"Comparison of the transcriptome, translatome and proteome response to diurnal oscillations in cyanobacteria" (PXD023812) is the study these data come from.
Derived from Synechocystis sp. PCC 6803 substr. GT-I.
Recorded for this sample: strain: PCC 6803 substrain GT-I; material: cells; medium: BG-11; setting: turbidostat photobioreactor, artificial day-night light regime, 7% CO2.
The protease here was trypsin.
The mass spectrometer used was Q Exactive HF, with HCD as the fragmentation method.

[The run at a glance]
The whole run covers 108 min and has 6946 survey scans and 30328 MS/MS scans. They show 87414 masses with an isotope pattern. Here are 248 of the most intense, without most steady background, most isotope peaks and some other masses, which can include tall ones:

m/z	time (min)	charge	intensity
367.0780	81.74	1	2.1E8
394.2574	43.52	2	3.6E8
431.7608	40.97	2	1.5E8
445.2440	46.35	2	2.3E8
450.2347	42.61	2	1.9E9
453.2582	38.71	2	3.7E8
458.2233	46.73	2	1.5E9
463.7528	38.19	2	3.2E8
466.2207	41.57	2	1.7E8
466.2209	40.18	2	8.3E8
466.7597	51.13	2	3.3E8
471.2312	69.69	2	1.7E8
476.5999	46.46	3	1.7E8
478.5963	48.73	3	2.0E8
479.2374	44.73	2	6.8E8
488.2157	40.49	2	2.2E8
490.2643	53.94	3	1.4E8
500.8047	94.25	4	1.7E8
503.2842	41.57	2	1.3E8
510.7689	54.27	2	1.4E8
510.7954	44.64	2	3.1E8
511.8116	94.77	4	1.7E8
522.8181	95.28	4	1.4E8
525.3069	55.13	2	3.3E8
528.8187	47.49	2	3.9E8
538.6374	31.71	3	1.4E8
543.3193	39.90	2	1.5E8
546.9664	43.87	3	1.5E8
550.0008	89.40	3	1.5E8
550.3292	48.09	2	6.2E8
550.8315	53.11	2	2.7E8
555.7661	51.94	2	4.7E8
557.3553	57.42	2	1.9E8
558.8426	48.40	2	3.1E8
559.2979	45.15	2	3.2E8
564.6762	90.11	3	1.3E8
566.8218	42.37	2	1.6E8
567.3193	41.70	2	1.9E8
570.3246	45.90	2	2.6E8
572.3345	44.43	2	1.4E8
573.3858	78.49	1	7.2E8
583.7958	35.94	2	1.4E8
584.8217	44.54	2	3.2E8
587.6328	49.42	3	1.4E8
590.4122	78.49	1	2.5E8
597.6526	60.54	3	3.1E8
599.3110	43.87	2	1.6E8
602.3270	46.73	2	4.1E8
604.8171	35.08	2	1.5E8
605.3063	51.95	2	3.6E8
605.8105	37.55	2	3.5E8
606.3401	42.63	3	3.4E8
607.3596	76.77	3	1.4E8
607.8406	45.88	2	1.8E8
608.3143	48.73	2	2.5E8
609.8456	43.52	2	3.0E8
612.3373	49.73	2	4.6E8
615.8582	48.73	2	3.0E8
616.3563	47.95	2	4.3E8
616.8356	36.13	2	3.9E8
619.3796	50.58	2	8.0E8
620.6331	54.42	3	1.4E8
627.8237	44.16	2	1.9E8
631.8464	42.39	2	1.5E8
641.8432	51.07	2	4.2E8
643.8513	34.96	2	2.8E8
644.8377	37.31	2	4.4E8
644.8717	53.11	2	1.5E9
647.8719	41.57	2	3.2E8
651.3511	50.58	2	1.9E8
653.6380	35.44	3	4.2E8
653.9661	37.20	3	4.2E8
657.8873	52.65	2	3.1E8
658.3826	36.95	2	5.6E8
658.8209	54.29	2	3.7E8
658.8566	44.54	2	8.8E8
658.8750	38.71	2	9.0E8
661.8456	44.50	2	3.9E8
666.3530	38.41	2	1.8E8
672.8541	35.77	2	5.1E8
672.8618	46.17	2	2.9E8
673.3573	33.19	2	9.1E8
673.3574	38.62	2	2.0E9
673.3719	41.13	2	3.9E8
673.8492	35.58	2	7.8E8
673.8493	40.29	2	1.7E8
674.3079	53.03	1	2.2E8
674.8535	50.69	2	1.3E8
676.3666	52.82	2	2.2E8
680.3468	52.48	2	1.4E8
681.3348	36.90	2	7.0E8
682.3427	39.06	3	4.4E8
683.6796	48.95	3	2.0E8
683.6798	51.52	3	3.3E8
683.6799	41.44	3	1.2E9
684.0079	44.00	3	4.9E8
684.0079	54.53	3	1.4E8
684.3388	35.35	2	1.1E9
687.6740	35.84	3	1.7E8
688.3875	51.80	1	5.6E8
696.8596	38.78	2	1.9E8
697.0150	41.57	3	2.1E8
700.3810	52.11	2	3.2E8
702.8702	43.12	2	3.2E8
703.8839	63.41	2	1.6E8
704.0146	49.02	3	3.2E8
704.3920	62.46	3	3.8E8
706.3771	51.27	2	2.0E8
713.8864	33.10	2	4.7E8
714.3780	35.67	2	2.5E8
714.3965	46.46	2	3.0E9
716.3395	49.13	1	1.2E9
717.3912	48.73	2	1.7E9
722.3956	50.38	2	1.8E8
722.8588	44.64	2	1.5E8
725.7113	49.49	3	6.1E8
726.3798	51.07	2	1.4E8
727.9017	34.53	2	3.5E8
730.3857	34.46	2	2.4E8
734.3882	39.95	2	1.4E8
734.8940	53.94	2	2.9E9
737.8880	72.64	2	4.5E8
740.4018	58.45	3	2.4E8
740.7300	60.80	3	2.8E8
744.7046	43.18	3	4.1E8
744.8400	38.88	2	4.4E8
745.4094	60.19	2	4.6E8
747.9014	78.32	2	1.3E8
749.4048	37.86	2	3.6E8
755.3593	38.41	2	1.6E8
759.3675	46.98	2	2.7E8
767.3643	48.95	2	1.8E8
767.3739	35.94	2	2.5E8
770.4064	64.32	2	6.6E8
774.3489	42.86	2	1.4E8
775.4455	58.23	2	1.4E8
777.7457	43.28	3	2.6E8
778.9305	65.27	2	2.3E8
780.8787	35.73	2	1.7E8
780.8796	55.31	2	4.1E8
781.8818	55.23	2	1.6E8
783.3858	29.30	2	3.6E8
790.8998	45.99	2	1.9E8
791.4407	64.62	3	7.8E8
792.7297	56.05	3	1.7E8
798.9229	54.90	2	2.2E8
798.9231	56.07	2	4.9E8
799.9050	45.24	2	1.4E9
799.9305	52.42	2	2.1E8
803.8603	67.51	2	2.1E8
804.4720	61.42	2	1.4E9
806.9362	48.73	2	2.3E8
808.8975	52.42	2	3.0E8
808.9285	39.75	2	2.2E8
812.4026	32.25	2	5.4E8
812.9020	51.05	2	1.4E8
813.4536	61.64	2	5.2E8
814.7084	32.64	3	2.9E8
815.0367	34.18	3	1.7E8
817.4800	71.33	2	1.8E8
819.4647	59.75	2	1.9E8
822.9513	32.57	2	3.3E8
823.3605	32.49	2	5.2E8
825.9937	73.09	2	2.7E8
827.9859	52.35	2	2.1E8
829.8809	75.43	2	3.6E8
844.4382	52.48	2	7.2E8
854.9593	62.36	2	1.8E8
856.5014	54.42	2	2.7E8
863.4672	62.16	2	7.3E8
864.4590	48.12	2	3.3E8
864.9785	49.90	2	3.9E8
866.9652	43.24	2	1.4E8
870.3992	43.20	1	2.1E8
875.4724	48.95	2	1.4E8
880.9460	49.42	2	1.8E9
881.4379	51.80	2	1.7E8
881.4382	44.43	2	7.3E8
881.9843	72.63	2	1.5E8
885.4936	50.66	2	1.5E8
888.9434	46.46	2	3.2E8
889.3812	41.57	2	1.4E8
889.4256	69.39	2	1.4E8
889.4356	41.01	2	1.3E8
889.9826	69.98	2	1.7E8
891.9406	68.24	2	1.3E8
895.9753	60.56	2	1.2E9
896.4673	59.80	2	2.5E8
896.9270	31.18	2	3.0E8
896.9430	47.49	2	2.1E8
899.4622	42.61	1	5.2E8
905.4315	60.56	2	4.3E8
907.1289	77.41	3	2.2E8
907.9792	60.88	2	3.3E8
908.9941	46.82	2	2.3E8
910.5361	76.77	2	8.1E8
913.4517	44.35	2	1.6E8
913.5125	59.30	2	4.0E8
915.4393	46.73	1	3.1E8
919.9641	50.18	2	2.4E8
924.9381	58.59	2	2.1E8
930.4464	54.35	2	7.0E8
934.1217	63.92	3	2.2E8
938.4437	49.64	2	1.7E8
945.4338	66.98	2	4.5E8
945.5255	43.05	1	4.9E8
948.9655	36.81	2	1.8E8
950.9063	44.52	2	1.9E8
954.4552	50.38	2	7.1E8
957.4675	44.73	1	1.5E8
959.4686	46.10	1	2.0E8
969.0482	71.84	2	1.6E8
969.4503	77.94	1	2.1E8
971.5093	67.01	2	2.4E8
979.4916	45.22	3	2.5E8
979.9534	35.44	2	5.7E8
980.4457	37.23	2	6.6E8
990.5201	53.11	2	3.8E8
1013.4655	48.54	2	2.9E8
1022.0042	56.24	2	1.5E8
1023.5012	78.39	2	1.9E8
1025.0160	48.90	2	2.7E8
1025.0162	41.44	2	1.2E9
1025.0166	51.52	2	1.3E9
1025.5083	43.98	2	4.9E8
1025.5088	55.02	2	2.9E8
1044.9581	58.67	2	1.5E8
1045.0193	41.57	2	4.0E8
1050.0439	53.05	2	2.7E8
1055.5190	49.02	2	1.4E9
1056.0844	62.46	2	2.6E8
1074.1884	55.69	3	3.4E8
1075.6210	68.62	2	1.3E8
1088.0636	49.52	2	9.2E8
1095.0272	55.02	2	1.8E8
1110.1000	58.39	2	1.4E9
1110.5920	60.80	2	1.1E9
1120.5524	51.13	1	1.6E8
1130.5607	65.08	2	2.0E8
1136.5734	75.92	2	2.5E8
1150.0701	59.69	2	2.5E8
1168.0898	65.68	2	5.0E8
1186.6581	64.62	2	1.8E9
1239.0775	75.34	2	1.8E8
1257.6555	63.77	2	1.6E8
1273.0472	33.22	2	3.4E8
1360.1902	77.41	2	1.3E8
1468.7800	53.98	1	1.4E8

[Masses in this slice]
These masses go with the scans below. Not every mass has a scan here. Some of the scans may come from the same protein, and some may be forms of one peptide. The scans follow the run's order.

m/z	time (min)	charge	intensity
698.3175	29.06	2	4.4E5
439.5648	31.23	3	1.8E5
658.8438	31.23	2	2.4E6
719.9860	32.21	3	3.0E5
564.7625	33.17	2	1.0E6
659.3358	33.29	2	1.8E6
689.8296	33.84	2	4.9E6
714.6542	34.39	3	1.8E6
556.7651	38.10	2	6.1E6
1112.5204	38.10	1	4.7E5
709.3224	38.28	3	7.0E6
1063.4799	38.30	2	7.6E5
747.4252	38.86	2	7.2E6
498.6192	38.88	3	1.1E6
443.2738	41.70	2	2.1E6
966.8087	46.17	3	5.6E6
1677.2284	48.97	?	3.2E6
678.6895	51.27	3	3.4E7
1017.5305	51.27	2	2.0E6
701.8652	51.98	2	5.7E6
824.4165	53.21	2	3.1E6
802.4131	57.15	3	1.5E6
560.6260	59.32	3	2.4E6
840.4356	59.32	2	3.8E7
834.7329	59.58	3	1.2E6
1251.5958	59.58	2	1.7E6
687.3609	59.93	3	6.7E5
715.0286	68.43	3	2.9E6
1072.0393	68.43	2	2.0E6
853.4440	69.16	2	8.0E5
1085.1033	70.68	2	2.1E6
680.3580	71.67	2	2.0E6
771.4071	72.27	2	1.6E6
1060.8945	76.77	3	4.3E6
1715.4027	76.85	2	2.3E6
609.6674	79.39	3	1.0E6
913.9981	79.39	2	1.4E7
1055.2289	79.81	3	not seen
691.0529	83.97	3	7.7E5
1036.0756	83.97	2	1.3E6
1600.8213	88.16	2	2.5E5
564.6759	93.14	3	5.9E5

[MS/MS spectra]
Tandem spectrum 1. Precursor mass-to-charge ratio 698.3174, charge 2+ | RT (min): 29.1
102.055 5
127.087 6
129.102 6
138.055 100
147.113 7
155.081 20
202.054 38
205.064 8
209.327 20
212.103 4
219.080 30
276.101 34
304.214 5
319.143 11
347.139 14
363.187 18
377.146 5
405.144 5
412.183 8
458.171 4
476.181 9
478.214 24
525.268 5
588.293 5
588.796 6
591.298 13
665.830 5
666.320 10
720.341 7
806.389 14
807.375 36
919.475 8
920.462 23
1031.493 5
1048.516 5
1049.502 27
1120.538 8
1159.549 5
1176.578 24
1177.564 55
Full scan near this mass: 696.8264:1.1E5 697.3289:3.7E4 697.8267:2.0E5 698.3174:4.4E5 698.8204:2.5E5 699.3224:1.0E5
Identified fragments: 147.113 [y1], 363.187 [y3], 478.214 [y4], 591.298 [y5], 720.341 [y6], 807.375 [y7], 920.462 [y8], 1049.502 [y9], 1120.538 [y10], 1177.564 [y11], 219.080 [b2], 276.101 [b3], 347.139 [b4], 476.181 [b5], 129.102 [y1-H2O], 1031.493 [y9-H2O], 1159.549 [y11-H2O], 155.081 [b2-CH4SO], 212.103 [b3-CH4SO], 412.183 [b5-CH4SO], 458.171 [b5-H2O], 525.268 [b6-CH4SO], 319.143 [a4], 666.320 [precursor-CH4SO 2+], 205.064 [internal-M(+15.99)G], 405.144 [internal-M(+15.99)GAE], 102.055 [Imm-E]
Candidates:
1. AM(+15.99)GAEISELN(+0.98)SEK 99%

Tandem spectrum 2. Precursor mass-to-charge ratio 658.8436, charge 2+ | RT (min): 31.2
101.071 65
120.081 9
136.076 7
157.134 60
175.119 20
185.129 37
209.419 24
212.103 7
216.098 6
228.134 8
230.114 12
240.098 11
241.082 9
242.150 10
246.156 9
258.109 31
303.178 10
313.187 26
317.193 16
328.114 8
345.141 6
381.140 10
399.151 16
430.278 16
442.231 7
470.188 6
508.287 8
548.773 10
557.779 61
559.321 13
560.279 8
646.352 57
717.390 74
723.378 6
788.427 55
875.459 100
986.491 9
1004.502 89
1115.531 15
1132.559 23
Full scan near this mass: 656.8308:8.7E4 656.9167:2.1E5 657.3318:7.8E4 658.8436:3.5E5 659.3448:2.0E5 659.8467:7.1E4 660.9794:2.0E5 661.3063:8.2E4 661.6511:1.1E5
Identified fragments: 175.119 [y1], 246.156 [y2], 317.193 [y3], 430.278 [y4], 559.321 [y5], 646.352 [y6], 717.390 [y7], 788.427 [y8], 875.459 [y9], 1004.502 [y10], 1132.559 [y11], 185.129 [b2], 313.187 [b3], 442.231 [b4], 986.491 [y10-H2O], 1115.531 [y11-NH3], 557.779 [y11-H2O 2+], 157.134 [a2], 212.103 [internal-SAA-H2O], 230.114 [internal-SAA], 240.098 [internal-QE-H2O], 242.150 [internal-LQ], 258.109 [internal-QE], 345.141 [internal-QES], 101.071 [Imm-Q]
Candidates:
1. ALQESAASELAAR 99%

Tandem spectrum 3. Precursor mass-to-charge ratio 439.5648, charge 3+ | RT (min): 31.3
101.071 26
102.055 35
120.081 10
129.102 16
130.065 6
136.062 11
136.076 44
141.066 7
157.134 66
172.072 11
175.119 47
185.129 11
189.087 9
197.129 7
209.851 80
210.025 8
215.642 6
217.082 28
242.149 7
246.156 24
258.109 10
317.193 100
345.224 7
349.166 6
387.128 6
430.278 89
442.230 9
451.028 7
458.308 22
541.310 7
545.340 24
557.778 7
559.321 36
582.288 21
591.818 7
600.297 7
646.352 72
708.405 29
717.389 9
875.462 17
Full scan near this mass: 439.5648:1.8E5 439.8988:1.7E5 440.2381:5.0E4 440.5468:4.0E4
The same neutral mass as scan 2, in a different charge state and at about the same time. The peaks in common include that scan's y1, y2, y3, y4, y5, y6, y7 and y9.
Identified fragments: 175.119 [y1], 246.156 [y2], 317.193 [y3], 430.278 [y4], 215.642 [y4 2+], 559.321 [y5], 646.352 [y6], 717.389 [y7], 875.462 [y9], 185.129 [b2], 442.230 [b4], 600.297 [b6], 541.310 [y5-H2O], 557.778 [y11-H2O 2+], 582.288 [b6-H2O], 157.134 [a2], 189.087 [internal-ES-CO], 217.082 [internal-ES], 242.149 [internal-LQ], 258.109 [internal-QE], 101.071 [Imm-Q], 102.055 [Imm-E]
Candidates:
1. ALQESAASELAAR 99%

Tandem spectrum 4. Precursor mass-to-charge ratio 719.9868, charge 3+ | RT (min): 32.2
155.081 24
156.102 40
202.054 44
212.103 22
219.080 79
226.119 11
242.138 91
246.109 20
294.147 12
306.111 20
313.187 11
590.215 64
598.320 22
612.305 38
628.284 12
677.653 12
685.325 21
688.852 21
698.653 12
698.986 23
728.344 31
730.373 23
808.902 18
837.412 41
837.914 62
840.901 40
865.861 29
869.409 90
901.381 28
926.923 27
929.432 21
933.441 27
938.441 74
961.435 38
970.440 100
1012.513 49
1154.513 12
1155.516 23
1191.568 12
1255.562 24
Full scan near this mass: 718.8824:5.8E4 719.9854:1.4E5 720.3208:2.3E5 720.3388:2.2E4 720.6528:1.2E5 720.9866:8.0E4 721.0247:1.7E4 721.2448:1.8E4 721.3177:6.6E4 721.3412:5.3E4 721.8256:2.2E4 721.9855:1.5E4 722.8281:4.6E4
Identified fragments: 294.147 [y2], 1154.513 [y9], 1255.562 [y10], 628.284 [y10 2+], 728.344 [y12 2+], 840.901 [y14 2+], 869.409 [y15 2+], 926.923 [y16 2+], 970.440 [y17 2+], 219.080 [b2], 306.111 [b3], 1191.568 [y10-CH4SO], 808.902 [y14-CH4SO 2+], 837.412 [y15-CH4SO 2+], 938.441 [y17-CH4SO 2+], 961.435 [y17-H2O 2+], 155.081 [b2-CH4SO], 698.653 [precursor-CH4SO 3+], 698.986 [precursor-CH4SO 3+ iso1], 837.914 [y15-CH4SO 2+ iso1]
Candidates:
1. AM(+15.99)SDGPQSLTPDRFDETM(+15.99)K 90%

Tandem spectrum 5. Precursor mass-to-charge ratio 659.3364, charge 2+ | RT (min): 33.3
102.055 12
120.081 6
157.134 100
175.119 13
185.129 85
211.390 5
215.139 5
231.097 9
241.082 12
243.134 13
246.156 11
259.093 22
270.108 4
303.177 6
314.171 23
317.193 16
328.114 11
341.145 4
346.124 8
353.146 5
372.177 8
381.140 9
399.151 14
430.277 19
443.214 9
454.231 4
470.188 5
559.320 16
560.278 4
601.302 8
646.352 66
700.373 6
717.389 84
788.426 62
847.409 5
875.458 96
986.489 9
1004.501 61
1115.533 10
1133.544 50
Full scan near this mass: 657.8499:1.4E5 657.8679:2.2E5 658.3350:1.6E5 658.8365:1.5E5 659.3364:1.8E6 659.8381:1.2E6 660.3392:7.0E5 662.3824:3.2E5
Relative to scan 2, the neutral mass is about 0.99 Da heavier. The peaks in common include scan 2's y3, y4, y5, y6, y7, y8, y9 and y10. Shifted by that mass: scan 2's b3 to 314.171, b4 to 443.214, y11 to 1133.544.
Identified fragments: 175.119 [y1], 246.156 [y2], 317.193 [y3], 430.277 [y4], 559.320 [y5], 646.352 [y6], 717.389 [y7], 788.426 [y8], 875.458 [y9], 1004.501 [y10], 1133.544 [y11], 185.129 [b2], 314.171 [b3], 443.214 [b4], 986.489 [y10-H2O], 1115.533 [y11-H2O], 157.134 [a2], 215.139 [internal-LQ(+0.98)-CO], 231.097 [internal-Q(+0.98)E-CO], 241.082 [internal-Q(+0.98)E-H2O], 243.134 [internal-LQ(+0.98)], 259.093 [internal-Q(+0.98)E], 328.114 [internal-Q(+0.98)ES-H2O], 346.124 [internal-Q(+0.98)ES], 372.177 [internal-LQ(+0.98)E], 102.055 [Imm-E]
Candidates:
1. ALQ(+0.98)ESAASELAAR 99%

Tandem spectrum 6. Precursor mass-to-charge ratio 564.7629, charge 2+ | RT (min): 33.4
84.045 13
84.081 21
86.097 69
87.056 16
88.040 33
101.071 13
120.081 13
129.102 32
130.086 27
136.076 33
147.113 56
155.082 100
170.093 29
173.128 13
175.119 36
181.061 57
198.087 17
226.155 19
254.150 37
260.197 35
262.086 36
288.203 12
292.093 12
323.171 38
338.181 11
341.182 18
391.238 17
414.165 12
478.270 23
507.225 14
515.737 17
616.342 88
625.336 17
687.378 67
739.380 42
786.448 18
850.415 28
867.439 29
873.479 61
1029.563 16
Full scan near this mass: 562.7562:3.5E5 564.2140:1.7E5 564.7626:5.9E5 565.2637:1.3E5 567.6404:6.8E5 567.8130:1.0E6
Identified fragments: 147.113 [y1], 260.197 [y2], 391.238 [y3], 478.270 [y4], 625.336 [y5], 739.380 [y6], 867.439 [y7], 262.086 [b2], 129.102 [y1-H2O], 130.086 [y1-NH3], 850.415 [y7-NH3], 198.087 [b2-CH4SO], 87.056 [a1], 84.045 [Imm-Q-NH3], 84.081 [Imm-K-NH3], 86.097 [Imm-L/I], 101.071 [Imm-Q], 120.081 [Imm-F]
Candidates:
1. NM(+15.99)QNFSMLK 99%

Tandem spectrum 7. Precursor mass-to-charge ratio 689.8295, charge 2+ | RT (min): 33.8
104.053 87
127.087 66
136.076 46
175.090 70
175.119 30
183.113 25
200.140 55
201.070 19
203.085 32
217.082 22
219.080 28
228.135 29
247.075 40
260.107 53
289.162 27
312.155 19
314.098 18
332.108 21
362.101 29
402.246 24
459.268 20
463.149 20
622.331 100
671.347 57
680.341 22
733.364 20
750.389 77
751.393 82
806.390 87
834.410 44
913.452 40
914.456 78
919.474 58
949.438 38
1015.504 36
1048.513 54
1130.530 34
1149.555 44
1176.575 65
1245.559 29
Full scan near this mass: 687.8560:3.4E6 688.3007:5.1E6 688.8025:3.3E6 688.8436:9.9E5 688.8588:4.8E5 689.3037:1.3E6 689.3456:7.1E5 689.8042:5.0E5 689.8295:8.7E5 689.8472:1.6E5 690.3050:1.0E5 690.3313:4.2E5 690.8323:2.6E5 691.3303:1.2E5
Identified fragments: 806.390 [y7], 919.474 [y8], 1048.513 [y9], 1176.575 [y11], 203.085 [b2], 260.107 [b3], 175.090 [a2], 104.053 [Imm-M]
Candidates:
1. AMGAEISELNSEK 90%

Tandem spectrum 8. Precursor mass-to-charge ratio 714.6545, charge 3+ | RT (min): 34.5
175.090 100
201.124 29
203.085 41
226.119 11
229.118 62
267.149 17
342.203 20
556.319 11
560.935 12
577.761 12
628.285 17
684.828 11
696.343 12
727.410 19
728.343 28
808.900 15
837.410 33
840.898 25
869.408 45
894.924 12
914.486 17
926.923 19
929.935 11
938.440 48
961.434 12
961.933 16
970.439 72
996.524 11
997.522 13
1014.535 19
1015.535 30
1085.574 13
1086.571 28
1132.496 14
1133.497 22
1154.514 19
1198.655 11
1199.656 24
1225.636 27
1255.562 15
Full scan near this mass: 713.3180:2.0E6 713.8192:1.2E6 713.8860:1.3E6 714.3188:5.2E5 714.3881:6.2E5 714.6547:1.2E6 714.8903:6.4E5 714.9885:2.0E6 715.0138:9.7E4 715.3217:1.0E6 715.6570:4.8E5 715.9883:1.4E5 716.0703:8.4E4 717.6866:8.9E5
Relative to scan 4, this peptide measures about 16.00 Da lighter. The peaks in common include scan 4's y9, y10, y10 2+, y12 2+, y14 2+, y15 2+, y16 2+ and y17 2+. Moved by the same mass: that scan's b2 to 203.085.
Identified fragments: 1154.514 [y9], 577.761 [y9 2+], 1255.562 [y10], 628.285 [y10 2+], 684.828 [y11 2+], 728.343 [y12 2+], 840.898 [y14 2+], 869.408 [y15 2+], 926.923 [y16 2+], 970.439 [y17 2+], 203.085 [b2], 696.343 [y12-CH4SO 2+], 808.900 [y14-CH4SO 2+], 837.410 [y15-CH4SO 2+], 894.924 [y16-CH4SO 2+], 938.440 [y17-CH4SO 2+], 961.434 [y17-H2O 2+], 961.933 [y17-NH3 2+], 175.090 [a2], 201.124 [internal-SL], 226.119 [internal-PQ]
Candidates:
1. AMSDGPQSLTPDRFDETM(+15.99)K 90%
Probable co-eluting peptide: VELATGRPGTNAGLA (2+), giving 229.118 [b2], 342.203 [b3], 727.410 [b7], 1014.535 [y11], 1085.574 [y12], 1198.655 [y13]

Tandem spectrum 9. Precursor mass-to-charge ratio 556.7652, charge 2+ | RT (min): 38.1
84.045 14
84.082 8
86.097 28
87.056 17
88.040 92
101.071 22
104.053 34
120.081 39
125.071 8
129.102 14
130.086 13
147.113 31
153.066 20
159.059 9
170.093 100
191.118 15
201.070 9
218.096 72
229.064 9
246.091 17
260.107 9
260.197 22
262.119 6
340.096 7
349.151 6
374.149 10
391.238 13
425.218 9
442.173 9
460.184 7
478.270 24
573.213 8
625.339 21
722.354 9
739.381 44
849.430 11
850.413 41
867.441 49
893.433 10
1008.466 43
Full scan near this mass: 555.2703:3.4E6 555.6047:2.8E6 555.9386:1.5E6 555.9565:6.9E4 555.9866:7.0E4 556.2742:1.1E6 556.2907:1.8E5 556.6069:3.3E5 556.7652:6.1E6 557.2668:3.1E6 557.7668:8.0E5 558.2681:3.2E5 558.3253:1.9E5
Compared with scan 6, the neutral mass is about 16.00 Da lighter. Recurring here: scan 6's y1, y2, y3, y4, y5, y6 and y7. Shifted by that mass: scan 6's b2 to 246.091.
Identified fragments: 147.113 [y1], 260.197 [y2], 391.238 [y3], 478.270 [y4], 625.339 [y5], 739.381 [y6], 867.441 [y7], 246.091 [b2], 374.149 [b3], 129.102 [y1-H2O], 130.086 [y1-NH3], 722.354 [y6-NH3], 849.430 [y7-H2O], 850.413 [y7-NH3], 425.218 [y7-H2O 2+], 229.064 [b2-NH3], 87.056 [a1], 218.096 [a2], 260.107 [internal-MQ], 262.119 [internal-NF], 349.151 [internal-NFS], 84.045 [Imm-Q-NH3], 84.082 [Imm-K-NH3], 86.097 [Imm-L/I], 101.071 [Imm-Q], 104.053 [Imm-M], 120.081 [Imm-F]
Candidates:
1. NMQNFSMLK 99%

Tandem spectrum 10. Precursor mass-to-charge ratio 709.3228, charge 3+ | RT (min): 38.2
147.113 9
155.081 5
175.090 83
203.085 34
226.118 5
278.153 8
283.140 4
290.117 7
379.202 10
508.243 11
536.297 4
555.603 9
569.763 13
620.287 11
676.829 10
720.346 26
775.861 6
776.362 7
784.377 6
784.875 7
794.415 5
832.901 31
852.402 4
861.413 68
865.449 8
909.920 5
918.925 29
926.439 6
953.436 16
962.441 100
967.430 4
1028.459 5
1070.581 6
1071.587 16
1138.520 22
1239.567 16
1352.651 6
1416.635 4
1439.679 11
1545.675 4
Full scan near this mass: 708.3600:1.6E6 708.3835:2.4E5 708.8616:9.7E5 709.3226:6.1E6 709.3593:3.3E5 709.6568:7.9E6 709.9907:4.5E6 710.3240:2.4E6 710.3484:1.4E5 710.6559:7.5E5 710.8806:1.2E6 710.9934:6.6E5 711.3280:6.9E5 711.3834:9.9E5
Relative to scan 8, this peptide measures about 16.00 Da lighter. Shared peaks include scan 8's b2. Moved by the same mass, divided by the ion's charge: that scan's y9 to 1138.520, y9 2+ to 569.763, y10 to 1239.567, y10 2+ to 620.287, y11 2+ to 676.829.
Identified fragments: 147.113 [y1], 278.153 [y2], 379.202 [y3], 508.243 [y4], 926.439 [y7], 1138.520 [y9], 569.763 [y9 2+], 1239.567 [y10], 620.287 [y10 2+], 1352.651 [y11], 676.829 [y11 2+], 1439.679 [y12], 720.346 [y12 2+], 784.377 [y13 2+], 832.901 [y14 2+], 861.413 [y15 2+], 918.925 [y16 2+], 962.441 [y17 2+], 203.085 [b2], 290.117 [b3], 775.861 [y13-NH3 2+], 852.402 [y15-H2O 2+], 909.920 [y16-H2O 2+], 953.436 [y17-H2O 2+], 175.090 [a2], 155.081 [internal-GP], 226.118 [internal-PQ], 283.140 [internal-GPQ], 776.362 [y13-NH3 2+ iso1], 784.875 [y13 2+ iso1]
Candidates:
1. AMSDGPQSLTPDRFDETMK 99%

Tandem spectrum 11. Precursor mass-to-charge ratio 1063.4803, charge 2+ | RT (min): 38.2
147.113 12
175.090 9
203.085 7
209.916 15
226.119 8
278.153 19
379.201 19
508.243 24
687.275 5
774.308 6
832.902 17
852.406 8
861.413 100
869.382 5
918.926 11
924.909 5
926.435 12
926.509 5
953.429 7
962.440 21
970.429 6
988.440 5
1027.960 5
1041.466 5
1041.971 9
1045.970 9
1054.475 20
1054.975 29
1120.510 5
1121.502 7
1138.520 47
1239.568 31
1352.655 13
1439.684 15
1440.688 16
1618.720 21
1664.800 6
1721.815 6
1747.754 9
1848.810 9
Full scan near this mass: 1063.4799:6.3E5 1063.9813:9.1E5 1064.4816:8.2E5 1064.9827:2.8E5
Same neutral mass as scan 10, at another charge and at about the same time. Shared peaks include that scan's y9, y10, y11, y12, y14 2+, y15 2+, y16 2+ and y17 2+.
Identified fragments: 147.113 [y1], 278.153 [y2], 379.201 [y3], 508.243 [y4], 926.435 [y7], 1041.466 [y8], 1138.520 [y9], 1239.568 [y10], 1352.655 [y11], 1439.684 [y12], 1664.800 [y14], 832.902 [y14 2+], 1721.815 [y15], 861.413 [y15 2+], 918.926 [y16 2+], 962.440 [y17 2+], 1027.960 [y18 2+], 203.085 [b2], 687.275 [b7], 774.308 [b8], 988.440 [b10], 1618.720 [b15], 1747.754 [b16], 1848.810 [b17], 924.909 [b17 2+], 1120.510 [y9-H2O], 1121.502 [y9-NH3], 852.406 [y15-H2O 2+], 953.429 [y17-H2O 2+], 869.382 [b9-H2O], 970.429 [b10-H2O], 175.090 [a2], 1054.475 [precursor-H2O 2+], 1054.975 [precursor-NH3 2+], 226.119 [internal-PQ], 1440.688 [y12 iso1]
Candidates:
1. AMSDGPQSLTPDRFDETMK 99%

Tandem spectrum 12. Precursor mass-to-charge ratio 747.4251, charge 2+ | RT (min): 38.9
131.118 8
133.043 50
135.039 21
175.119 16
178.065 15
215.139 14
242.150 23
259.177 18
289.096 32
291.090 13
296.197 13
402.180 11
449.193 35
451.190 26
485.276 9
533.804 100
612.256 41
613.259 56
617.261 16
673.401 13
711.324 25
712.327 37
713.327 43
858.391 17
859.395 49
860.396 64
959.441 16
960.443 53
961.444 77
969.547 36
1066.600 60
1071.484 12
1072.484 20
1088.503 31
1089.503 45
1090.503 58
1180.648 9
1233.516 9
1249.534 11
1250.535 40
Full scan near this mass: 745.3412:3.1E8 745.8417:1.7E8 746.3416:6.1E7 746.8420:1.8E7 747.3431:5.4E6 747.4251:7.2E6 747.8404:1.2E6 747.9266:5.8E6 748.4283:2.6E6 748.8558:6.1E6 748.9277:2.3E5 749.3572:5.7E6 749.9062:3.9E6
Identified fragments: 175.119 [y1], 673.401 [y7], 969.547 [y10], 485.276 [y10 2+], 1066.600 [y11], 533.804 [y11 2+], 1180.648 [y12], 215.139 [b2], 296.197 [b3-H2O]
Candidates:
1. LTVNPPAQGVALTGR 90%

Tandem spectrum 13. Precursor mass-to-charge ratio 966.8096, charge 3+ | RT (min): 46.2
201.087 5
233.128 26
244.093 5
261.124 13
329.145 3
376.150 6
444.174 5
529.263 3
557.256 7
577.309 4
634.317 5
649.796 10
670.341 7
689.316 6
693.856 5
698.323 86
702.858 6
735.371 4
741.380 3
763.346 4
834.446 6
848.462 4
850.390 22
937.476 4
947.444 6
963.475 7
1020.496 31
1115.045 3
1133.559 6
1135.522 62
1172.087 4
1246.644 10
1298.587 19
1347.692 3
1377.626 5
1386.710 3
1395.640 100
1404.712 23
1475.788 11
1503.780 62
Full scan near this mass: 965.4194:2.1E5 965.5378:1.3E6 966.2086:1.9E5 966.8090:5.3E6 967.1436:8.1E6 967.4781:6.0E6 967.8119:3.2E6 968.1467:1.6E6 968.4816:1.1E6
Identified fragments: 634.317 [y5], 850.390 [y7], 963.475 [y8], 1020.496 [y9], 1135.522 [y10], 1298.587 [y11], 649.796 [y11 2+], 1395.640 [y12], 698.323 [y12 2+], 1115.045 [y21 2+], 201.087 [b2], 329.145 [b3], 444.174 [b4], 557.256 [b5], 670.341 [b6], 741.380 [b7], 1133.559 [b11], 1246.644 [b12], 1347.692 [b13], 1404.712 [b14], 702.858 [b14 2+], 1503.780 [b15], 1377.626 [y12-H2O], 689.316 [y12-H2O 2+], 1386.710 [b14-H2O], 693.856 [b14-H2O 2+], 529.263 [a5], 1475.788 [a15], 233.128 [internal-PY-CO], 244.093 [internal-QD], 261.124 [internal-PY], 376.150 [internal-PYN(+0.98)]
Candidates:
1. AEQDLLASHPAITGVPYN(+0.98)GLSEQTTER 99%

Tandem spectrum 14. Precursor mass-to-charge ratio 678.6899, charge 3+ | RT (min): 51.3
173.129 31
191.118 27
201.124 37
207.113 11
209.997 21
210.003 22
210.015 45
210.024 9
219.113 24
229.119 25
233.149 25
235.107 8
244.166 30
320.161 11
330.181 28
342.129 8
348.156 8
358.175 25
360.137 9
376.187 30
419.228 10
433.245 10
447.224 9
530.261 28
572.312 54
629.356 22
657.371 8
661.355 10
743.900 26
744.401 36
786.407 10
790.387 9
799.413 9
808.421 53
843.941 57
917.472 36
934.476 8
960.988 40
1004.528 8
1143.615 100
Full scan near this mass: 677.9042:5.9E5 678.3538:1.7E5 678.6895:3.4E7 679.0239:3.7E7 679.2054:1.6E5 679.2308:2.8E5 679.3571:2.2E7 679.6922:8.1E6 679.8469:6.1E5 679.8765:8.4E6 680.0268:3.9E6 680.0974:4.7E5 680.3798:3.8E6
Identified fragments: 244.166 [y2], 657.371 [y5], 786.407 [y6], 1143.615 [y9], 572.312 [y9 2+], 743.900 [y12 2+], 808.421 [y13 2+], 843.941 [y14 2+], 917.472 [y15 2+], 960.988 [y16 2+], 201.124 [b2], 419.228 [b4], 799.413 [y13-H2O 2+], 330.181 [b3-H2O], 530.261 [b5-H2O], 173.129 [a2], 191.118 [internal-FA-CO], 207.113 [internal-SF-CO], 219.113 [internal-FA], 235.107 [internal-SF], 342.129 [internal-ETE-H2O], 348.156 [internal-FAE], 360.137 [internal-ETE], 744.401 [y12 2+ iso1]
Candidates:
1. LSFAETELPLFEQREPK 99%

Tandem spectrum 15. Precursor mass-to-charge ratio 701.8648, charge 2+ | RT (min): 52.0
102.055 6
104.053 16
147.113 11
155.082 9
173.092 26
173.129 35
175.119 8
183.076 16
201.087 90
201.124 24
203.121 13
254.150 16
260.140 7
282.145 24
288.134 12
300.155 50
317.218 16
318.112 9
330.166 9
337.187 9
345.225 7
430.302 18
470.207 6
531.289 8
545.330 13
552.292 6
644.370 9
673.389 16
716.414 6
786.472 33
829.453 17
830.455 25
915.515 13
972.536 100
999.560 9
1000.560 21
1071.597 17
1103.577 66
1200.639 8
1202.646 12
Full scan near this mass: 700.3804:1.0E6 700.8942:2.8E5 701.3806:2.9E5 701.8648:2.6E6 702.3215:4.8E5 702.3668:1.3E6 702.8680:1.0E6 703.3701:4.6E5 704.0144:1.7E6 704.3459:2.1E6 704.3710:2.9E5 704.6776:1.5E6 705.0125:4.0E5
Identified fragments: 147.113 [y1], 317.218 [y3], 430.302 [y4], 545.330 [y5], 673.389 [y6], 786.472 [y7], 915.515 [y8], 972.536 [y9], 1103.577 [y10], 552.292 [y10 2+], 1202.646 [y11], 201.087 [b2], 300.155 [b3], 183.076 [b2-H2O], 282.145 [b3-H2O], 470.207 [b5-H2O], 102.055 [a1], 173.092 [a2], 318.112 [internal-MGE], 104.053 [Imm-M]
Candidates:
1. EAVMGELQDLGLK 99%
Probable co-eluting peptide: SLEAGINALADAVR (2+), giving 175.119 [y1], 201.124 [b2], 330.166 [b3], 345.225 [y3], 531.289 [y5], 644.370 [y6], 829.453 [y8], 999.560 [y10]

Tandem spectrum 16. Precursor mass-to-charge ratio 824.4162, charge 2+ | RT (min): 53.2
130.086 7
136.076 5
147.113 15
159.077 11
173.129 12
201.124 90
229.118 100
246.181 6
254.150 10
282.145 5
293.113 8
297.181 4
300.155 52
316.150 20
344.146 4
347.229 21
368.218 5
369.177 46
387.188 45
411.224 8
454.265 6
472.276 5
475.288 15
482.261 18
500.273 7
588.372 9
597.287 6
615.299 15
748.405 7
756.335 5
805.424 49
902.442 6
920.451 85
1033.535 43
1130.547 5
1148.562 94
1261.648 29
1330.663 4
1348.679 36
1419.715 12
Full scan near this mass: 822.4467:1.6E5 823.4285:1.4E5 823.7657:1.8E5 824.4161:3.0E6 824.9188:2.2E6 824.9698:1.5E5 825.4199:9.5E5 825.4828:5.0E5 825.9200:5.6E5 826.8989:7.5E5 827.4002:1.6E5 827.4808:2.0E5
Identified fragments: 147.113 [y1], 246.181 [y2], 347.229 [y3], 475.288 [y4], 588.372 [y5], 748.405 [y6], 805.424 [y7], 920.451 [y8], 1033.535 [y9], 1148.562 [y10], 1261.648 [y11], 1348.679 [y12], 1419.715 [y13], 229.118 [b2], 300.155 [b3], 387.188 [b4], 500.273 [b5], 615.299 [b6], 130.086 [y1-NH3], 902.442 [y8-H2O], 1130.547 [y10-H2O], 1330.663 [y12-H2O], 282.145 [b3-H2O], 369.177 [b4-H2O], 482.261 [b5-H2O], 597.287 [b6-H2O], 201.124 [a2], 472.276 [a5], 159.077 [internal-AS], 316.150 [internal-SLD], 344.146 [internal-DID]
Candidates:
1. DLASLDIDGC(+57.02)LQTVK 99%

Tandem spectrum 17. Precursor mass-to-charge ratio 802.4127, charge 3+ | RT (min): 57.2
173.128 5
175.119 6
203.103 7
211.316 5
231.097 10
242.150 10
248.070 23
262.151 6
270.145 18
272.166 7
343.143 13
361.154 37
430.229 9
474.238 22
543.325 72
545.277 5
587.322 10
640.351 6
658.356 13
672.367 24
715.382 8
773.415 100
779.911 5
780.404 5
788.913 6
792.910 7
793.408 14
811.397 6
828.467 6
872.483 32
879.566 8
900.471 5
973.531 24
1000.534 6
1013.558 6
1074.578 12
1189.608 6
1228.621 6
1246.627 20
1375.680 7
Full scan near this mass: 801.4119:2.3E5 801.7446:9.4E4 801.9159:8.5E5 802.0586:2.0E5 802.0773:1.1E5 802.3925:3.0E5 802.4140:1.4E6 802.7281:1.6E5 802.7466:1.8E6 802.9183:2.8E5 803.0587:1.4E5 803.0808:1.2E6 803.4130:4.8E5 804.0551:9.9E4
Identified fragments: 175.119 [y1], 262.151 [y2], 543.325 [y5], 272.166 [y5 2+], 672.367 [y6], 773.415 [y7], 872.483 [y8], 973.531 [y9], 1074.578 [y10], 1189.608 [y11], 1246.627 [y12], 1375.680 [y13], 248.070 [b2], 361.154 [b3], 474.238 [b4], 587.322 [b5], 658.356 [b6], 715.382 [b7], 828.467 [b8], 1228.621 [y12-H2O], 343.143 [b3-H2O], 640.351 [b6-H2O], 203.103 [internal-TT], 231.097 [internal-TE], 242.150 [internal-LAG]
Candidates:
1. SC(+57.02)LLLAGLTTEGDTTVTEPALSR 99%

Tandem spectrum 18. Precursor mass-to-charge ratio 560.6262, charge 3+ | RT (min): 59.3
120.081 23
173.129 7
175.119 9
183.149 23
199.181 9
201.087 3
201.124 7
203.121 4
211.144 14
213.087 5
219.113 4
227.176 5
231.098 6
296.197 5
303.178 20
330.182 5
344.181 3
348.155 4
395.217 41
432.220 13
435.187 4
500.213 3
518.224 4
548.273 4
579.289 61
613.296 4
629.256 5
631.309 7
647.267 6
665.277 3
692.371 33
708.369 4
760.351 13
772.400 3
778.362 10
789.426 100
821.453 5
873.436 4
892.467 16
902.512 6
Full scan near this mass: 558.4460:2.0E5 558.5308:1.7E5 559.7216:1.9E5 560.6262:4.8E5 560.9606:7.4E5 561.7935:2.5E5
Against scan 14, this peptide measures about 354.19 Da lighter. The peaks in common include that scan's b2. Shifted by that mass, divided by the ion's charge: scan 14's y5 to 303.178 (y2 here), y6 to 432.220 (y3 here), y9 to 789.426 (y6 here), y9 2+ to 395.217 (y6 2+ here).
Identified fragments: 175.119 [y1], 303.178 [y2], 432.220 [y3], 579.289 [y4], 692.371 [y5], 789.426 [y6], 395.217 [y6 2+], 902.512 [y7], 201.124 [b2], 548.273 [b5], 778.362 [b7], 772.400 [y6-NH3], 330.182 [b3-H2O], 631.309 [b6-H2O], 760.351 [b7-H2O], 873.436 [b8-H2O], 173.129 [a2], 183.149 [internal-LP-CO], 201.087 [internal-AE], 211.144 [internal-LP], 213.087 [internal-ET-H2O], 219.113 [internal-FA], 231.098 [internal-ET], 344.181 [internal-TEL], 348.155 [internal-FAE], 435.187 [internal-SFAE], 120.081 [Imm-F]
Candidates:
1. LSFAETELPLFEQR 99%

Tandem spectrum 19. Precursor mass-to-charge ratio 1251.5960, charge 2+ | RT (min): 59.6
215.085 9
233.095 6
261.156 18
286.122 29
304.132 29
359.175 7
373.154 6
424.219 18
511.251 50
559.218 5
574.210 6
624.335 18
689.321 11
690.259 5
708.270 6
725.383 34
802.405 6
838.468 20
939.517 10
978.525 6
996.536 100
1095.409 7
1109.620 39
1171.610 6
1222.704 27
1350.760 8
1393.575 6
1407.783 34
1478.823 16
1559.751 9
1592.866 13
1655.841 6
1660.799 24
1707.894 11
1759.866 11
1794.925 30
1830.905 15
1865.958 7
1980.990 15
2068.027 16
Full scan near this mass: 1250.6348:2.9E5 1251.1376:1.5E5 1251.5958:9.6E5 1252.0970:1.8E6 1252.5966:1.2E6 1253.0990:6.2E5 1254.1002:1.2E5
Identified fragments: 261.156 [y2], 424.219 [y3], 511.251 [y4], 624.335 [y5], 725.383 [y6], 838.468 [y7], 939.517 [y8], 996.536 [y9], 1109.620 [y10], 1222.704 [y11], 1350.760 [y12], 1407.783 [y13], 1478.823 [y14], 1592.866 [y15], 1707.894 [y16], 1794.925 [y17], 1865.958 [y18], 1980.990 [y19], 2068.027 [y20], 233.095 [b2], 304.132 [b3], 708.270 [b7], 1095.409 [b11], 1393.575 [b14], 978.525 [y9-H2O], 215.085 [b2-H2O], 286.122 [b3-H2O], 690.259 [b7-H2O]
Candidates:
1. MTAMSN(+0.98)ASDNAGQLIGTLTLSYNK 98%

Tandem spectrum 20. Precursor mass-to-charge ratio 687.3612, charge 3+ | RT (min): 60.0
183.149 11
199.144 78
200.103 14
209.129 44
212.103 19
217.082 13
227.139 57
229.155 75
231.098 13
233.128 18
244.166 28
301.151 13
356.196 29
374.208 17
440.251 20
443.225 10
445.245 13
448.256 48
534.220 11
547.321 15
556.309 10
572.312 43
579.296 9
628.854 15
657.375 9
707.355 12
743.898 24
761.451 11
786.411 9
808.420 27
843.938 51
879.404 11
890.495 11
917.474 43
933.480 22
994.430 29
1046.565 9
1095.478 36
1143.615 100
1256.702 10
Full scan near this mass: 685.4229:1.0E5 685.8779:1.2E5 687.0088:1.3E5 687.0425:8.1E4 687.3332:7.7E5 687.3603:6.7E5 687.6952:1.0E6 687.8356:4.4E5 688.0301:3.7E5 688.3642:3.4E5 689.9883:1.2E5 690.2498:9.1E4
Relative to scan 14, the neutral mass is about 26.01 Da heavier. Recurring here: scan 14's y2, y5, y6, y9, y9 2+, y12 2+, y13 2+ and y14 2+. Moved by the same mass: scan 14's b2 to 227.139, b4 to 445.245.
Identified fragments: 244.166 [y2], 657.375 [y5], 786.411 [y6], 933.480 [y7], 1046.565 [y8], 1143.615 [y9], 572.312 [y9 2+], 1256.702 [y10], 628.854 [y10 2+], 743.898 [y12 2+], 808.420 [y13 2+], 843.938 [y14 2+], 227.139 [b2], 374.208 [b3], 445.245 [b4], 209.129 [b2-H2O], 356.196 [b3-H2O], 199.144 [a2], 231.098 [internal-ET]
Candidates:
1. (+26.02)-LSFAETELPLFEQREPK 90%

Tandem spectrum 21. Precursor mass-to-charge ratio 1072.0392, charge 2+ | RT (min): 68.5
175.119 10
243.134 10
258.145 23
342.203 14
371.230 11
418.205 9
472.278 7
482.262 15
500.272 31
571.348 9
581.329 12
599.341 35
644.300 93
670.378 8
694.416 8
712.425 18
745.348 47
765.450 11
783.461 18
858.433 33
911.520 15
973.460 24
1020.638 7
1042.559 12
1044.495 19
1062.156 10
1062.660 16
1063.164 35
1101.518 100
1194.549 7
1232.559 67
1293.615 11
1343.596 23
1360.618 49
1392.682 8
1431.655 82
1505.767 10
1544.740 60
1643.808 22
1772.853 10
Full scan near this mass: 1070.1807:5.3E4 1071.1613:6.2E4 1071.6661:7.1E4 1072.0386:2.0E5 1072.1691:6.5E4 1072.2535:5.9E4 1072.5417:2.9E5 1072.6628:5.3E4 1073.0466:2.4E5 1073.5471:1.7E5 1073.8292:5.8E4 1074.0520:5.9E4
Identified fragments: 175.119 [y1], 418.205 [y3], 644.300 [y5], 745.348 [y6], 858.433 [y7], 973.460 [y8], 1044.495 [y9], 1101.518 [y10], 1232.559 [y11], 1360.618 [y12], 1431.655 [y13], 1544.740 [y14], 1643.808 [y15], 1772.853 [y16], 258.145 [b3], 371.230 [b4], 500.272 [b5], 599.341 [b6], 712.425 [b7], 783.461 [b8], 911.520 [b9], 1042.559 [b10], 1343.596 [y12-NH3], 482.262 [b5-H2O], 581.329 [b6-H2O], 694.416 [b7-H2O], 765.450 [b8-H2O], 472.278 [a5], 571.348 [a6], 243.134 [internal-LE], 342.203 [internal-VLE]
Candidates:
1. TGVLEVLAQMGADITPENER 99%

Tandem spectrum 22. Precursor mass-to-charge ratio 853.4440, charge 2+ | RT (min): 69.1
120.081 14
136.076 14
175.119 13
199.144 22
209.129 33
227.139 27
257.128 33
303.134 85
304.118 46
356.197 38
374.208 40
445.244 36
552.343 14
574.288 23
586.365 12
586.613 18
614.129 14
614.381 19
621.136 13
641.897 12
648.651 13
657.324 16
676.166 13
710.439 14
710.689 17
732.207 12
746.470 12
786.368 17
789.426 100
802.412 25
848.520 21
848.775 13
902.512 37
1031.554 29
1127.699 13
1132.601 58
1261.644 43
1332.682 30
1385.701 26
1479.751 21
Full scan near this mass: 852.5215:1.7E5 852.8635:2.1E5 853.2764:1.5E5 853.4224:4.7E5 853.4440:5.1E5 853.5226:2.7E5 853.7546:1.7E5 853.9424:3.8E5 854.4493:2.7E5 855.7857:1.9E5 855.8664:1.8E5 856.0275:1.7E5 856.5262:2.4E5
Compared with scan 18, this peptide measures about 26.02 Da heavier. The peaks in common include scan 18's y1, y6 and y7. Moved by the same mass: that scan's b2 to 227.139, b5 to 574.288.
Identified fragments: 175.119 [y1], 789.426 [y6], 902.512 [y7], 1031.554 [y8], 1132.601 [y9], 1261.644 [y10], 1332.682 [y11], 1479.751 [y12], 227.139 [b2], 374.208 [b3], 445.244 [b4], 574.288 [b5], 209.129 [b2-H2O], 356.197 [b3-H2O], 657.324 [b6-H2O], 786.368 [b7-H2O], 1385.701 [b12-H2O], 199.144 [a2], 120.081 [Imm-F]
Candidates:
1. (+26.02)-LSFAETELPLFEQR 85%

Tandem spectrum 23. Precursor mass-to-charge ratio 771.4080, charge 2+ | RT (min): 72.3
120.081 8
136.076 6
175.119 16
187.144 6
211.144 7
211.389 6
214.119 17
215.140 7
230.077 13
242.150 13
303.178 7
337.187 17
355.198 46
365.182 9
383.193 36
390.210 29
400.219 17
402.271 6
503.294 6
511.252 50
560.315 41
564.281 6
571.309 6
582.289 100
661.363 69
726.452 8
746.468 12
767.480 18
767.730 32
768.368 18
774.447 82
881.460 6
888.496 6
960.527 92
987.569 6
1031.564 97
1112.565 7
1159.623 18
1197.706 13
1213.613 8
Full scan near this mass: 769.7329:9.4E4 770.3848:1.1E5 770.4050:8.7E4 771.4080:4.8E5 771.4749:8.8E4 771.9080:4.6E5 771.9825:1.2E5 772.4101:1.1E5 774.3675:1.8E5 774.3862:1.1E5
Identified fragments: 175.119 [y1], 303.178 [y2], 390.210 [y3], 503.294 [y4], 560.315 [y5], 661.363 [y6], 774.447 [y7], 960.527 [y8], 1031.564 [y9], 1159.623 [y10], 383.193 [b4], 511.252 [b5], 582.289 [b6], 768.368 [b7], 881.460 [b8], 571.309 [y10-H2O 2+], 365.182 [b4-H2O], 564.281 [b6-H2O], 355.198 [a4], 187.144 [internal-TL-CO], 215.140 [internal-TL], 242.150 [internal-LQ], 400.219 [internal-GTLQ]
Candidates:
1. (-17.03)-QGTLQAWLTGLSQR 99%

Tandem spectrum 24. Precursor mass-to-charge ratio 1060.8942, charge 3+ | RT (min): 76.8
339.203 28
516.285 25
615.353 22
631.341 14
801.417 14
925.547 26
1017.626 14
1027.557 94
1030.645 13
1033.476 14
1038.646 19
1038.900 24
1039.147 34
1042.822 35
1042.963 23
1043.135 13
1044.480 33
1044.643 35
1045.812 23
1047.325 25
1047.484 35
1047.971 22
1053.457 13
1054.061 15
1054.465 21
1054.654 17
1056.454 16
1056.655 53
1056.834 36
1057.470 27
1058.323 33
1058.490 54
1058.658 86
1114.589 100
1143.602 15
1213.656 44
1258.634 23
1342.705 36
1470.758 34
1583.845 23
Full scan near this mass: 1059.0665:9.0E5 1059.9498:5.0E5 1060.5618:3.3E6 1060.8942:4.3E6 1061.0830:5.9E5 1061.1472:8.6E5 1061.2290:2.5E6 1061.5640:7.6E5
Identified fragments: 631.341 [y5], 1027.557 [y8], 1114.589 [y9], 1213.656 [y10], 1342.705 [y11], 1470.758 [y12], 1583.845 [y13], 516.285 [b5], 615.353 [b6], 801.417 [b8], 1143.602 [b12], 1258.634 [b13], 339.203 [b4-CH4SO]
Candidates:
1. VVM(+15.99)GLVGETAGLDPLQIQEVSPWIEDVLR as its M+1 isotope 90%

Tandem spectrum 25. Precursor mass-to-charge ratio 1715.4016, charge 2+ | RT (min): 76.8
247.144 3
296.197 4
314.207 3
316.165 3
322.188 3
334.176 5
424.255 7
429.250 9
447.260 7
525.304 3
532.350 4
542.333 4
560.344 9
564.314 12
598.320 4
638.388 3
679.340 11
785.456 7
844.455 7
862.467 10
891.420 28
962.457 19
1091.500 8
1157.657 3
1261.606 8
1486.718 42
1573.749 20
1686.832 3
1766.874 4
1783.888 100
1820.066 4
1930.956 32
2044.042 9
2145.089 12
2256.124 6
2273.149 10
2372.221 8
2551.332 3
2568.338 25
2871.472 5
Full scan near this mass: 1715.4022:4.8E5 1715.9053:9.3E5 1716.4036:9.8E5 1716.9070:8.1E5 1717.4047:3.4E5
Identified fragments: 322.188 [y2], 564.314 [y4], 679.340 [y5], 891.420 [y7], 962.457 [y8], 1091.500 [y9], 1261.606 [y11], 1486.718 [y13], 1573.749 [y14], 1686.832 [y15], 1783.888 [y16], 1930.956 [y17], 2044.042 [y18], 2145.089 [y19], 2273.149 [y20], 2372.221 [y21], 2568.338 [y23], 247.144 [b2], 334.176 [b3], 447.260 [b4], 560.344 [b5], 862.467 [b8], 1157.657 [b11], 1766.874 [y16-NH3], 2256.124 [y20-NH3], 316.165 [b3-H2O], 429.250 [b4-H2O], 542.333 [b5-H2O], 844.455 [b8-H2O], 532.350 [a5], 296.197 [internal-PVV], 314.207 [internal-SLI], 424.255 [internal-QPVV], 525.304 [internal-PVVQT], 638.388 [internal-PVVQTL]
Candidates:
1. FVSLISSQPVVQTLFPLSPQGLEAPDDEIFR 99%

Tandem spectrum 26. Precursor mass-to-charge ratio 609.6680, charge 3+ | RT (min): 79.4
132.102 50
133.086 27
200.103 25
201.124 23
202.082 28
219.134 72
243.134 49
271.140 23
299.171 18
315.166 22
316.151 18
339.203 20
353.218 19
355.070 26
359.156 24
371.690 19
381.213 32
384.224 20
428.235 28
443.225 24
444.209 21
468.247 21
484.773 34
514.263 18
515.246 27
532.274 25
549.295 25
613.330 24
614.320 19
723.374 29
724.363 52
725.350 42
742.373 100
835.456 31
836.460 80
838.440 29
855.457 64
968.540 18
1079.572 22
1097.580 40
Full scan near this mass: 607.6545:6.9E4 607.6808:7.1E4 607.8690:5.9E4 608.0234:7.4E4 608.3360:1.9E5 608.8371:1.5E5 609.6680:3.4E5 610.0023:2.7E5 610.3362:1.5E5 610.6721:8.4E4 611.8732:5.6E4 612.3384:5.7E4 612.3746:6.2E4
Identified fragments: 132.102 [y1], 219.134 [y2], 532.274 [y6], 200.103 [b2], 271.140 [b3], 384.224 [b4], 613.330 [b6], 742.373 [b7], 855.457 [b8], 968.540 [b9], 1097.580 [b10], 201.124 [y2-H2O], 315.166 [y3-H2O], 316.151 [y3-NH3], 443.225 [y5-H2O], 444.209 [y5-NH3], 514.263 [y6-H2O], 515.246 [y6-NH3], 614.320 [y7-NH3], 468.247 [b5-NH3], 724.363 [b7-H2O], 725.350 [b7-NH3], 1079.572 [b10-H2O], 202.082 [internal-NS], 243.134 [internal-EL], 299.171 [internal-VAGA], 359.156 [internal-TQE]
Candidates:
1. QAAITQELLEVVAGANSL 99%

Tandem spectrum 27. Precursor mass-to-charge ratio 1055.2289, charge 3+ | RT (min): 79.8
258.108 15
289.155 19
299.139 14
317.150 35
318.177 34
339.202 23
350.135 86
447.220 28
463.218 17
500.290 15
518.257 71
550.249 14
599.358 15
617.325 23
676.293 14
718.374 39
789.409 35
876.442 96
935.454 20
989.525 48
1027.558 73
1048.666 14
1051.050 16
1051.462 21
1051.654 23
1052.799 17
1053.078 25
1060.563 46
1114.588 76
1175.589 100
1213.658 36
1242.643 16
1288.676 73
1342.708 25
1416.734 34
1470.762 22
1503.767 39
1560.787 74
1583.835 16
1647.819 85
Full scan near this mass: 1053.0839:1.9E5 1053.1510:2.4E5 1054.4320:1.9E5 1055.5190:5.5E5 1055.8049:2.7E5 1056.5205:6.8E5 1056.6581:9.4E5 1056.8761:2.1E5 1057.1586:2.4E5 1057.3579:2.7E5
Identified fragments: 1027.558 [y8], 1114.588 [y9], 1213.658 [y10], 1342.708 [y11], 1470.762 [y12], 1583.835 [y13], 500.290 [b5], 599.358 [b6], 1242.643 [b13]
Candidates:
1. VVMGLVGETAGLDPLQIQEVSPWIEDVLR 90%
Probable co-eluting peptide: GEYLSGSQLDALSATVAEGNK (2+), giving 318.177 [y3], 350.135 [b3], 447.220 [y4], 463.218 [b4], 518.257 [y5], 550.249 [b5], 617.325 [y6], 718.374 [y7], 789.409 [y8], 876.442 [y9], 989.525 [y10], 1060.563 [y11], 1175.589 [y12], 1288.676 [y13], 1416.734 [y14], 1503.767 [y15], 1560.787 [y16], 1647.819 [y17]

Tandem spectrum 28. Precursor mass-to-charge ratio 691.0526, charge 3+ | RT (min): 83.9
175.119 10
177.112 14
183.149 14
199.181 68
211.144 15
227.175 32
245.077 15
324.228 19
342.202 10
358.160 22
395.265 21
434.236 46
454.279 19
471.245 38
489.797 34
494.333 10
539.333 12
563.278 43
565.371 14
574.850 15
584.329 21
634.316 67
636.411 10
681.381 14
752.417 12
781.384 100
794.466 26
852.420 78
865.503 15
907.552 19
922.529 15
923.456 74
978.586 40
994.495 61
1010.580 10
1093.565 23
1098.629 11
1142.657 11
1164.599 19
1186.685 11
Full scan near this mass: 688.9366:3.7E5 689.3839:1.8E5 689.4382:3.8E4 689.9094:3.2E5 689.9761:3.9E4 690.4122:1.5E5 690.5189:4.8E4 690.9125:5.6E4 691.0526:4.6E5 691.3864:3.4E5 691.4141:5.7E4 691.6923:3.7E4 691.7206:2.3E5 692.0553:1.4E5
Identified fragments: 175.119 [y1], 434.236 [y4], 563.278 [y5], 634.316 [y6], 781.384 [y7], 852.420 [y8], 923.456 [y9], 994.495 [y10], 1093.565 [y11], 1164.599 [y12], 227.175 [b2], 342.202 [b3], 471.245 [b4], 584.329 [b5], 681.381 [b6], 794.466 [b7], 907.552 [b8], 978.586 [b9], 199.181 [a2], 183.149 [internal-IP-CO], 211.144 [internal-IP], 245.077 [internal-DE], 324.228 [internal-IPI], 358.160 [internal-IDE], 395.265 [internal-PILA], 494.333 [internal-PILAV], 565.371 [internal-PILAVA]
Candidates:
1. LIDEIPILAVAAAFAEGTTR 99%

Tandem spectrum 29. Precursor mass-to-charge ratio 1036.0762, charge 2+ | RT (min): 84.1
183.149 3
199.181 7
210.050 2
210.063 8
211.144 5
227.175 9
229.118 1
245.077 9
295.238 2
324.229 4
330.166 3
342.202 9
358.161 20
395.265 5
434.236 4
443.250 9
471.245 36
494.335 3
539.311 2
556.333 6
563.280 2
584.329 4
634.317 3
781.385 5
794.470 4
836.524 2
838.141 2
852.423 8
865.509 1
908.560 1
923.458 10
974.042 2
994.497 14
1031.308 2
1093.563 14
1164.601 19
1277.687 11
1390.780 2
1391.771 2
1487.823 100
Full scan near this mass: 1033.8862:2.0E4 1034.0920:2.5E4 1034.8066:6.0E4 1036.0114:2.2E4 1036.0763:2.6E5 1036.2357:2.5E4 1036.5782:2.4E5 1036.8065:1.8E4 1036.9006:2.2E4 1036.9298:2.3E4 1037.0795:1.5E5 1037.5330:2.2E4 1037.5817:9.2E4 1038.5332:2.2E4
The same neutral mass as scan 28, at another charge and at about the same time. The peaks in common include that scan's y5, y6, y7, y8, y9, y10, y11 and y12.
Identified fragments: 434.236 [y4], 563.280 [y5], 634.317 [y6], 781.385 [y7], 852.423 [y8], 923.458 [y9], 994.497 [y10], 1093.563 [y11], 1164.601 [y12], 1277.687 [y13], 1390.780 [y14], 1487.823 [y15], 227.175 [b2], 342.202 [b3], 471.245 [b4], 584.329 [b5], 794.470 [b7], 199.181 [a2], 443.250 [a4], 556.333 [a5], 183.149 [internal-IP-CO], 211.144 [internal-IP], 229.118 [internal-ID], 245.077 [internal-DE], 324.229 [internal-IPI], 358.161 [internal-IDE], 395.265 [internal-PILA], 494.335 [internal-PILAV]
Candidates:
1. LIDEIPILAVAAAFAEGTTR 99%

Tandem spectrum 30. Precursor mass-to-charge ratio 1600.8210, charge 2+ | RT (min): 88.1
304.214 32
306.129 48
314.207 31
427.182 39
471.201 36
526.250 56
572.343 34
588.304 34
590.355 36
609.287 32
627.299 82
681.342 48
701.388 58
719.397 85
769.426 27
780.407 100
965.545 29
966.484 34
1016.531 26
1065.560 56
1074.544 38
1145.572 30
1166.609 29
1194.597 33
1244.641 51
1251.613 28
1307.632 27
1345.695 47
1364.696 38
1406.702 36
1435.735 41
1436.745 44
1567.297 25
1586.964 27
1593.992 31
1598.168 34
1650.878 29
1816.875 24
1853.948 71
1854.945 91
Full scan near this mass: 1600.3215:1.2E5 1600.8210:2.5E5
Identified fragments: 306.129 [y3], 1074.544 [y10], 1853.948 [y18], 314.207 [b3], 590.355 [b5], 719.397 [b6], 1016.531 [b9], 1145.572 [b10], 1244.641 [b11], 1345.695 [b12], 572.343 [b5-H2O], 701.388 [b6-H2O], 427.182 [internal-EPEA], 471.201 [internal-PGGVC(+57.02)], 526.250 [internal-PEAEV], 627.299 [internal-PEAEVT], 1854.945 [y18 iso1]
Candidates:
1. TIVYLEPEAEVTPGGVC(+57.02)PLVWVEGLAITGE as its M+2 isotope 90%

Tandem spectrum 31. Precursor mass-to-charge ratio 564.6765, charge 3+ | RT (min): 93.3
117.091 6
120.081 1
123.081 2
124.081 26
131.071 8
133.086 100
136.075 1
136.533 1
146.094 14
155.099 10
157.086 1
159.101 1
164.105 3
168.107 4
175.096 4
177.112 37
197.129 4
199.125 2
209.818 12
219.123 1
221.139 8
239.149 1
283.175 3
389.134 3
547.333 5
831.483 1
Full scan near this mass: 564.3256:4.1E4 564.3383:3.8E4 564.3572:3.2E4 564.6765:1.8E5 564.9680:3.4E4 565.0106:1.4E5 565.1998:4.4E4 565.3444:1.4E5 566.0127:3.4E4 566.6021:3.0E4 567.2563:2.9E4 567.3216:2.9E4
Identified fragments: no ion series assigned
Candidates: no reliable match

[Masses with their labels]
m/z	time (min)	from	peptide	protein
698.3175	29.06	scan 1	AM(+15.99)GAEISELN(+0.98)SEK	aroA
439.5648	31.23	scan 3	ALQESAASELAAR	atpG
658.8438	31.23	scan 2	ALQESAASELAAR	atpG
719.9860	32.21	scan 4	AM(+15.99)SDGPQSLTPDRFDETM(+15.99)K	ccmA
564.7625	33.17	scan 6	NM(+15.99)QNFSMLK	ccmA
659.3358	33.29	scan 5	ALQ(+0.98)ESAASELAAR	atpG
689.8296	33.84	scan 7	AMGAEISELNSEK	aroA
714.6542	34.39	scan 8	AMSDGPQSLTPDRFDETM(+15.99)K	ccmA
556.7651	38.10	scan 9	NMQNFSMLK	ccmA
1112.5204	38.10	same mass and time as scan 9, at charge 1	NMQNFSMLK	ccmA
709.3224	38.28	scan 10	AMSDGPQSLTPDRFDETMK	ccmA
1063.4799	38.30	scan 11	AMSDGPQSLTPDRFDETMK	ccmA
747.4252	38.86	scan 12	LTVNPPAQGVALTGR	aroA
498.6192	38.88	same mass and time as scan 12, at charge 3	LTVNPPAQGVALTGR	aroA
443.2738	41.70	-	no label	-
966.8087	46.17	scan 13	AEQDLLASHPAITGVPYN(+0.98)GLSEQTTER	Sll0887 protein (Q55361)
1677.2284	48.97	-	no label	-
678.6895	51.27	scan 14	LSFAETELPLFEQREPK	atpG
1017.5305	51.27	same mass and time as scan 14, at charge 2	LSFAETELPLFEQREPK	atpG
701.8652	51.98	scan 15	EAVMGELQDLGLK	bioB
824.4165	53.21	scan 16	DLASLDIDGC(+57.02)LQTVK	Sll0887 protein (Q55361)
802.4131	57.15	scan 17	SC(+57.02)LLLAGLTTEGDTTVTEPALSR	aroA
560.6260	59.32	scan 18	LSFAETELPLFEQR	atpG
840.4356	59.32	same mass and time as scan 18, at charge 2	LSFAETELPLFEQR	atpG
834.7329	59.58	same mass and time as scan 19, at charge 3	MTAMSN(+0.98)ASDNAGQLIGTLTLSYNK	atpG
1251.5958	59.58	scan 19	MTAMSN(+0.98)ASDNAGQLIGTLTLSYNK	atpG
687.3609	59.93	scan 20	(+26.02)-LSFAETELPLFEQREPK	atpG
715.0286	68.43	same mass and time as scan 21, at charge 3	TGVLEVLAQMGADITPENER	aroA
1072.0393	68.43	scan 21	TGVLEVLAQMGADITPENER	aroA
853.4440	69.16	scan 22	(+26.02)-LSFAETELPLFEQR	atpG
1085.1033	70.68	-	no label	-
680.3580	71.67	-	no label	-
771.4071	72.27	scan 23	(-17.03)-QGTLQAWLTGLSQR	bioB
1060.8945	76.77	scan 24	VVM(+15.99)GLVGETAGLDPLQIQEVSPWIEDVLR as its M+1 isotope	ccmA
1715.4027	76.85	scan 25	FVSLISSQPVVQTLFPLSPQGLEAPDDEIFR	atpG
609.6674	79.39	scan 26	QAAITQELLEVVAGANSL	atpG
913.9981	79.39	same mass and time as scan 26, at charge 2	QAAITQELLEVVAGANSL	atpG
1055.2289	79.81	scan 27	VVMGLVGETAGLDPLQIQEVSPWIEDVLR	ccmA
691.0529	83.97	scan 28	LIDEIPILAVAAAFAEGTTR	aroA
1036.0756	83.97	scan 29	LIDEIPILAVAAAFAEGTTR	aroA
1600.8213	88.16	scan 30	TIVYLEPEAEVTPGGVC(+57.02)PLVWVEGLAITGE as its M+2 isotope	Sll0887 protein (Q55361)
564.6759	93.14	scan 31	no label	-

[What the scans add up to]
- Scans 1, 7, 12, 17, 21, 28 and 29: 5 peptides of 3-phosphoshikimate 1-carboxyvinyltransferase (aroA, Q59975). These scans cover residues 15-29, 73-85, 188-210, 282-301 and 331-350 of its 447 residues.
- Scans 2, 3, 5, 14, 18, 19, 20, 22, 25 and 26: 6 peptides of ATP synthase gamma chain (atpG, P17253). These scans cover residues 60-76, 177-207, 258-294 and 297-314 of its 314 residues.
- Scans 4, 6, 8, 9, 10, 11, 24 and 27: 3 peptides of Carboxysome formation protein (ccmA, P72864). These scans cover residues 37-65, 194-202 and 314-332 of its 351 residues.
- Scans 13, 16 and 30: 3 peptides of Sll0887 protein (sll0887, Q55361). These scans cover residues 130-156, 199-213 and 417-446 of its 446 residues.
- Scans 15 and 23: 2 peptides of Biotin synthase (bioB, P73538). These scans cover residues 19-32 and 306-318 of its 362 residues.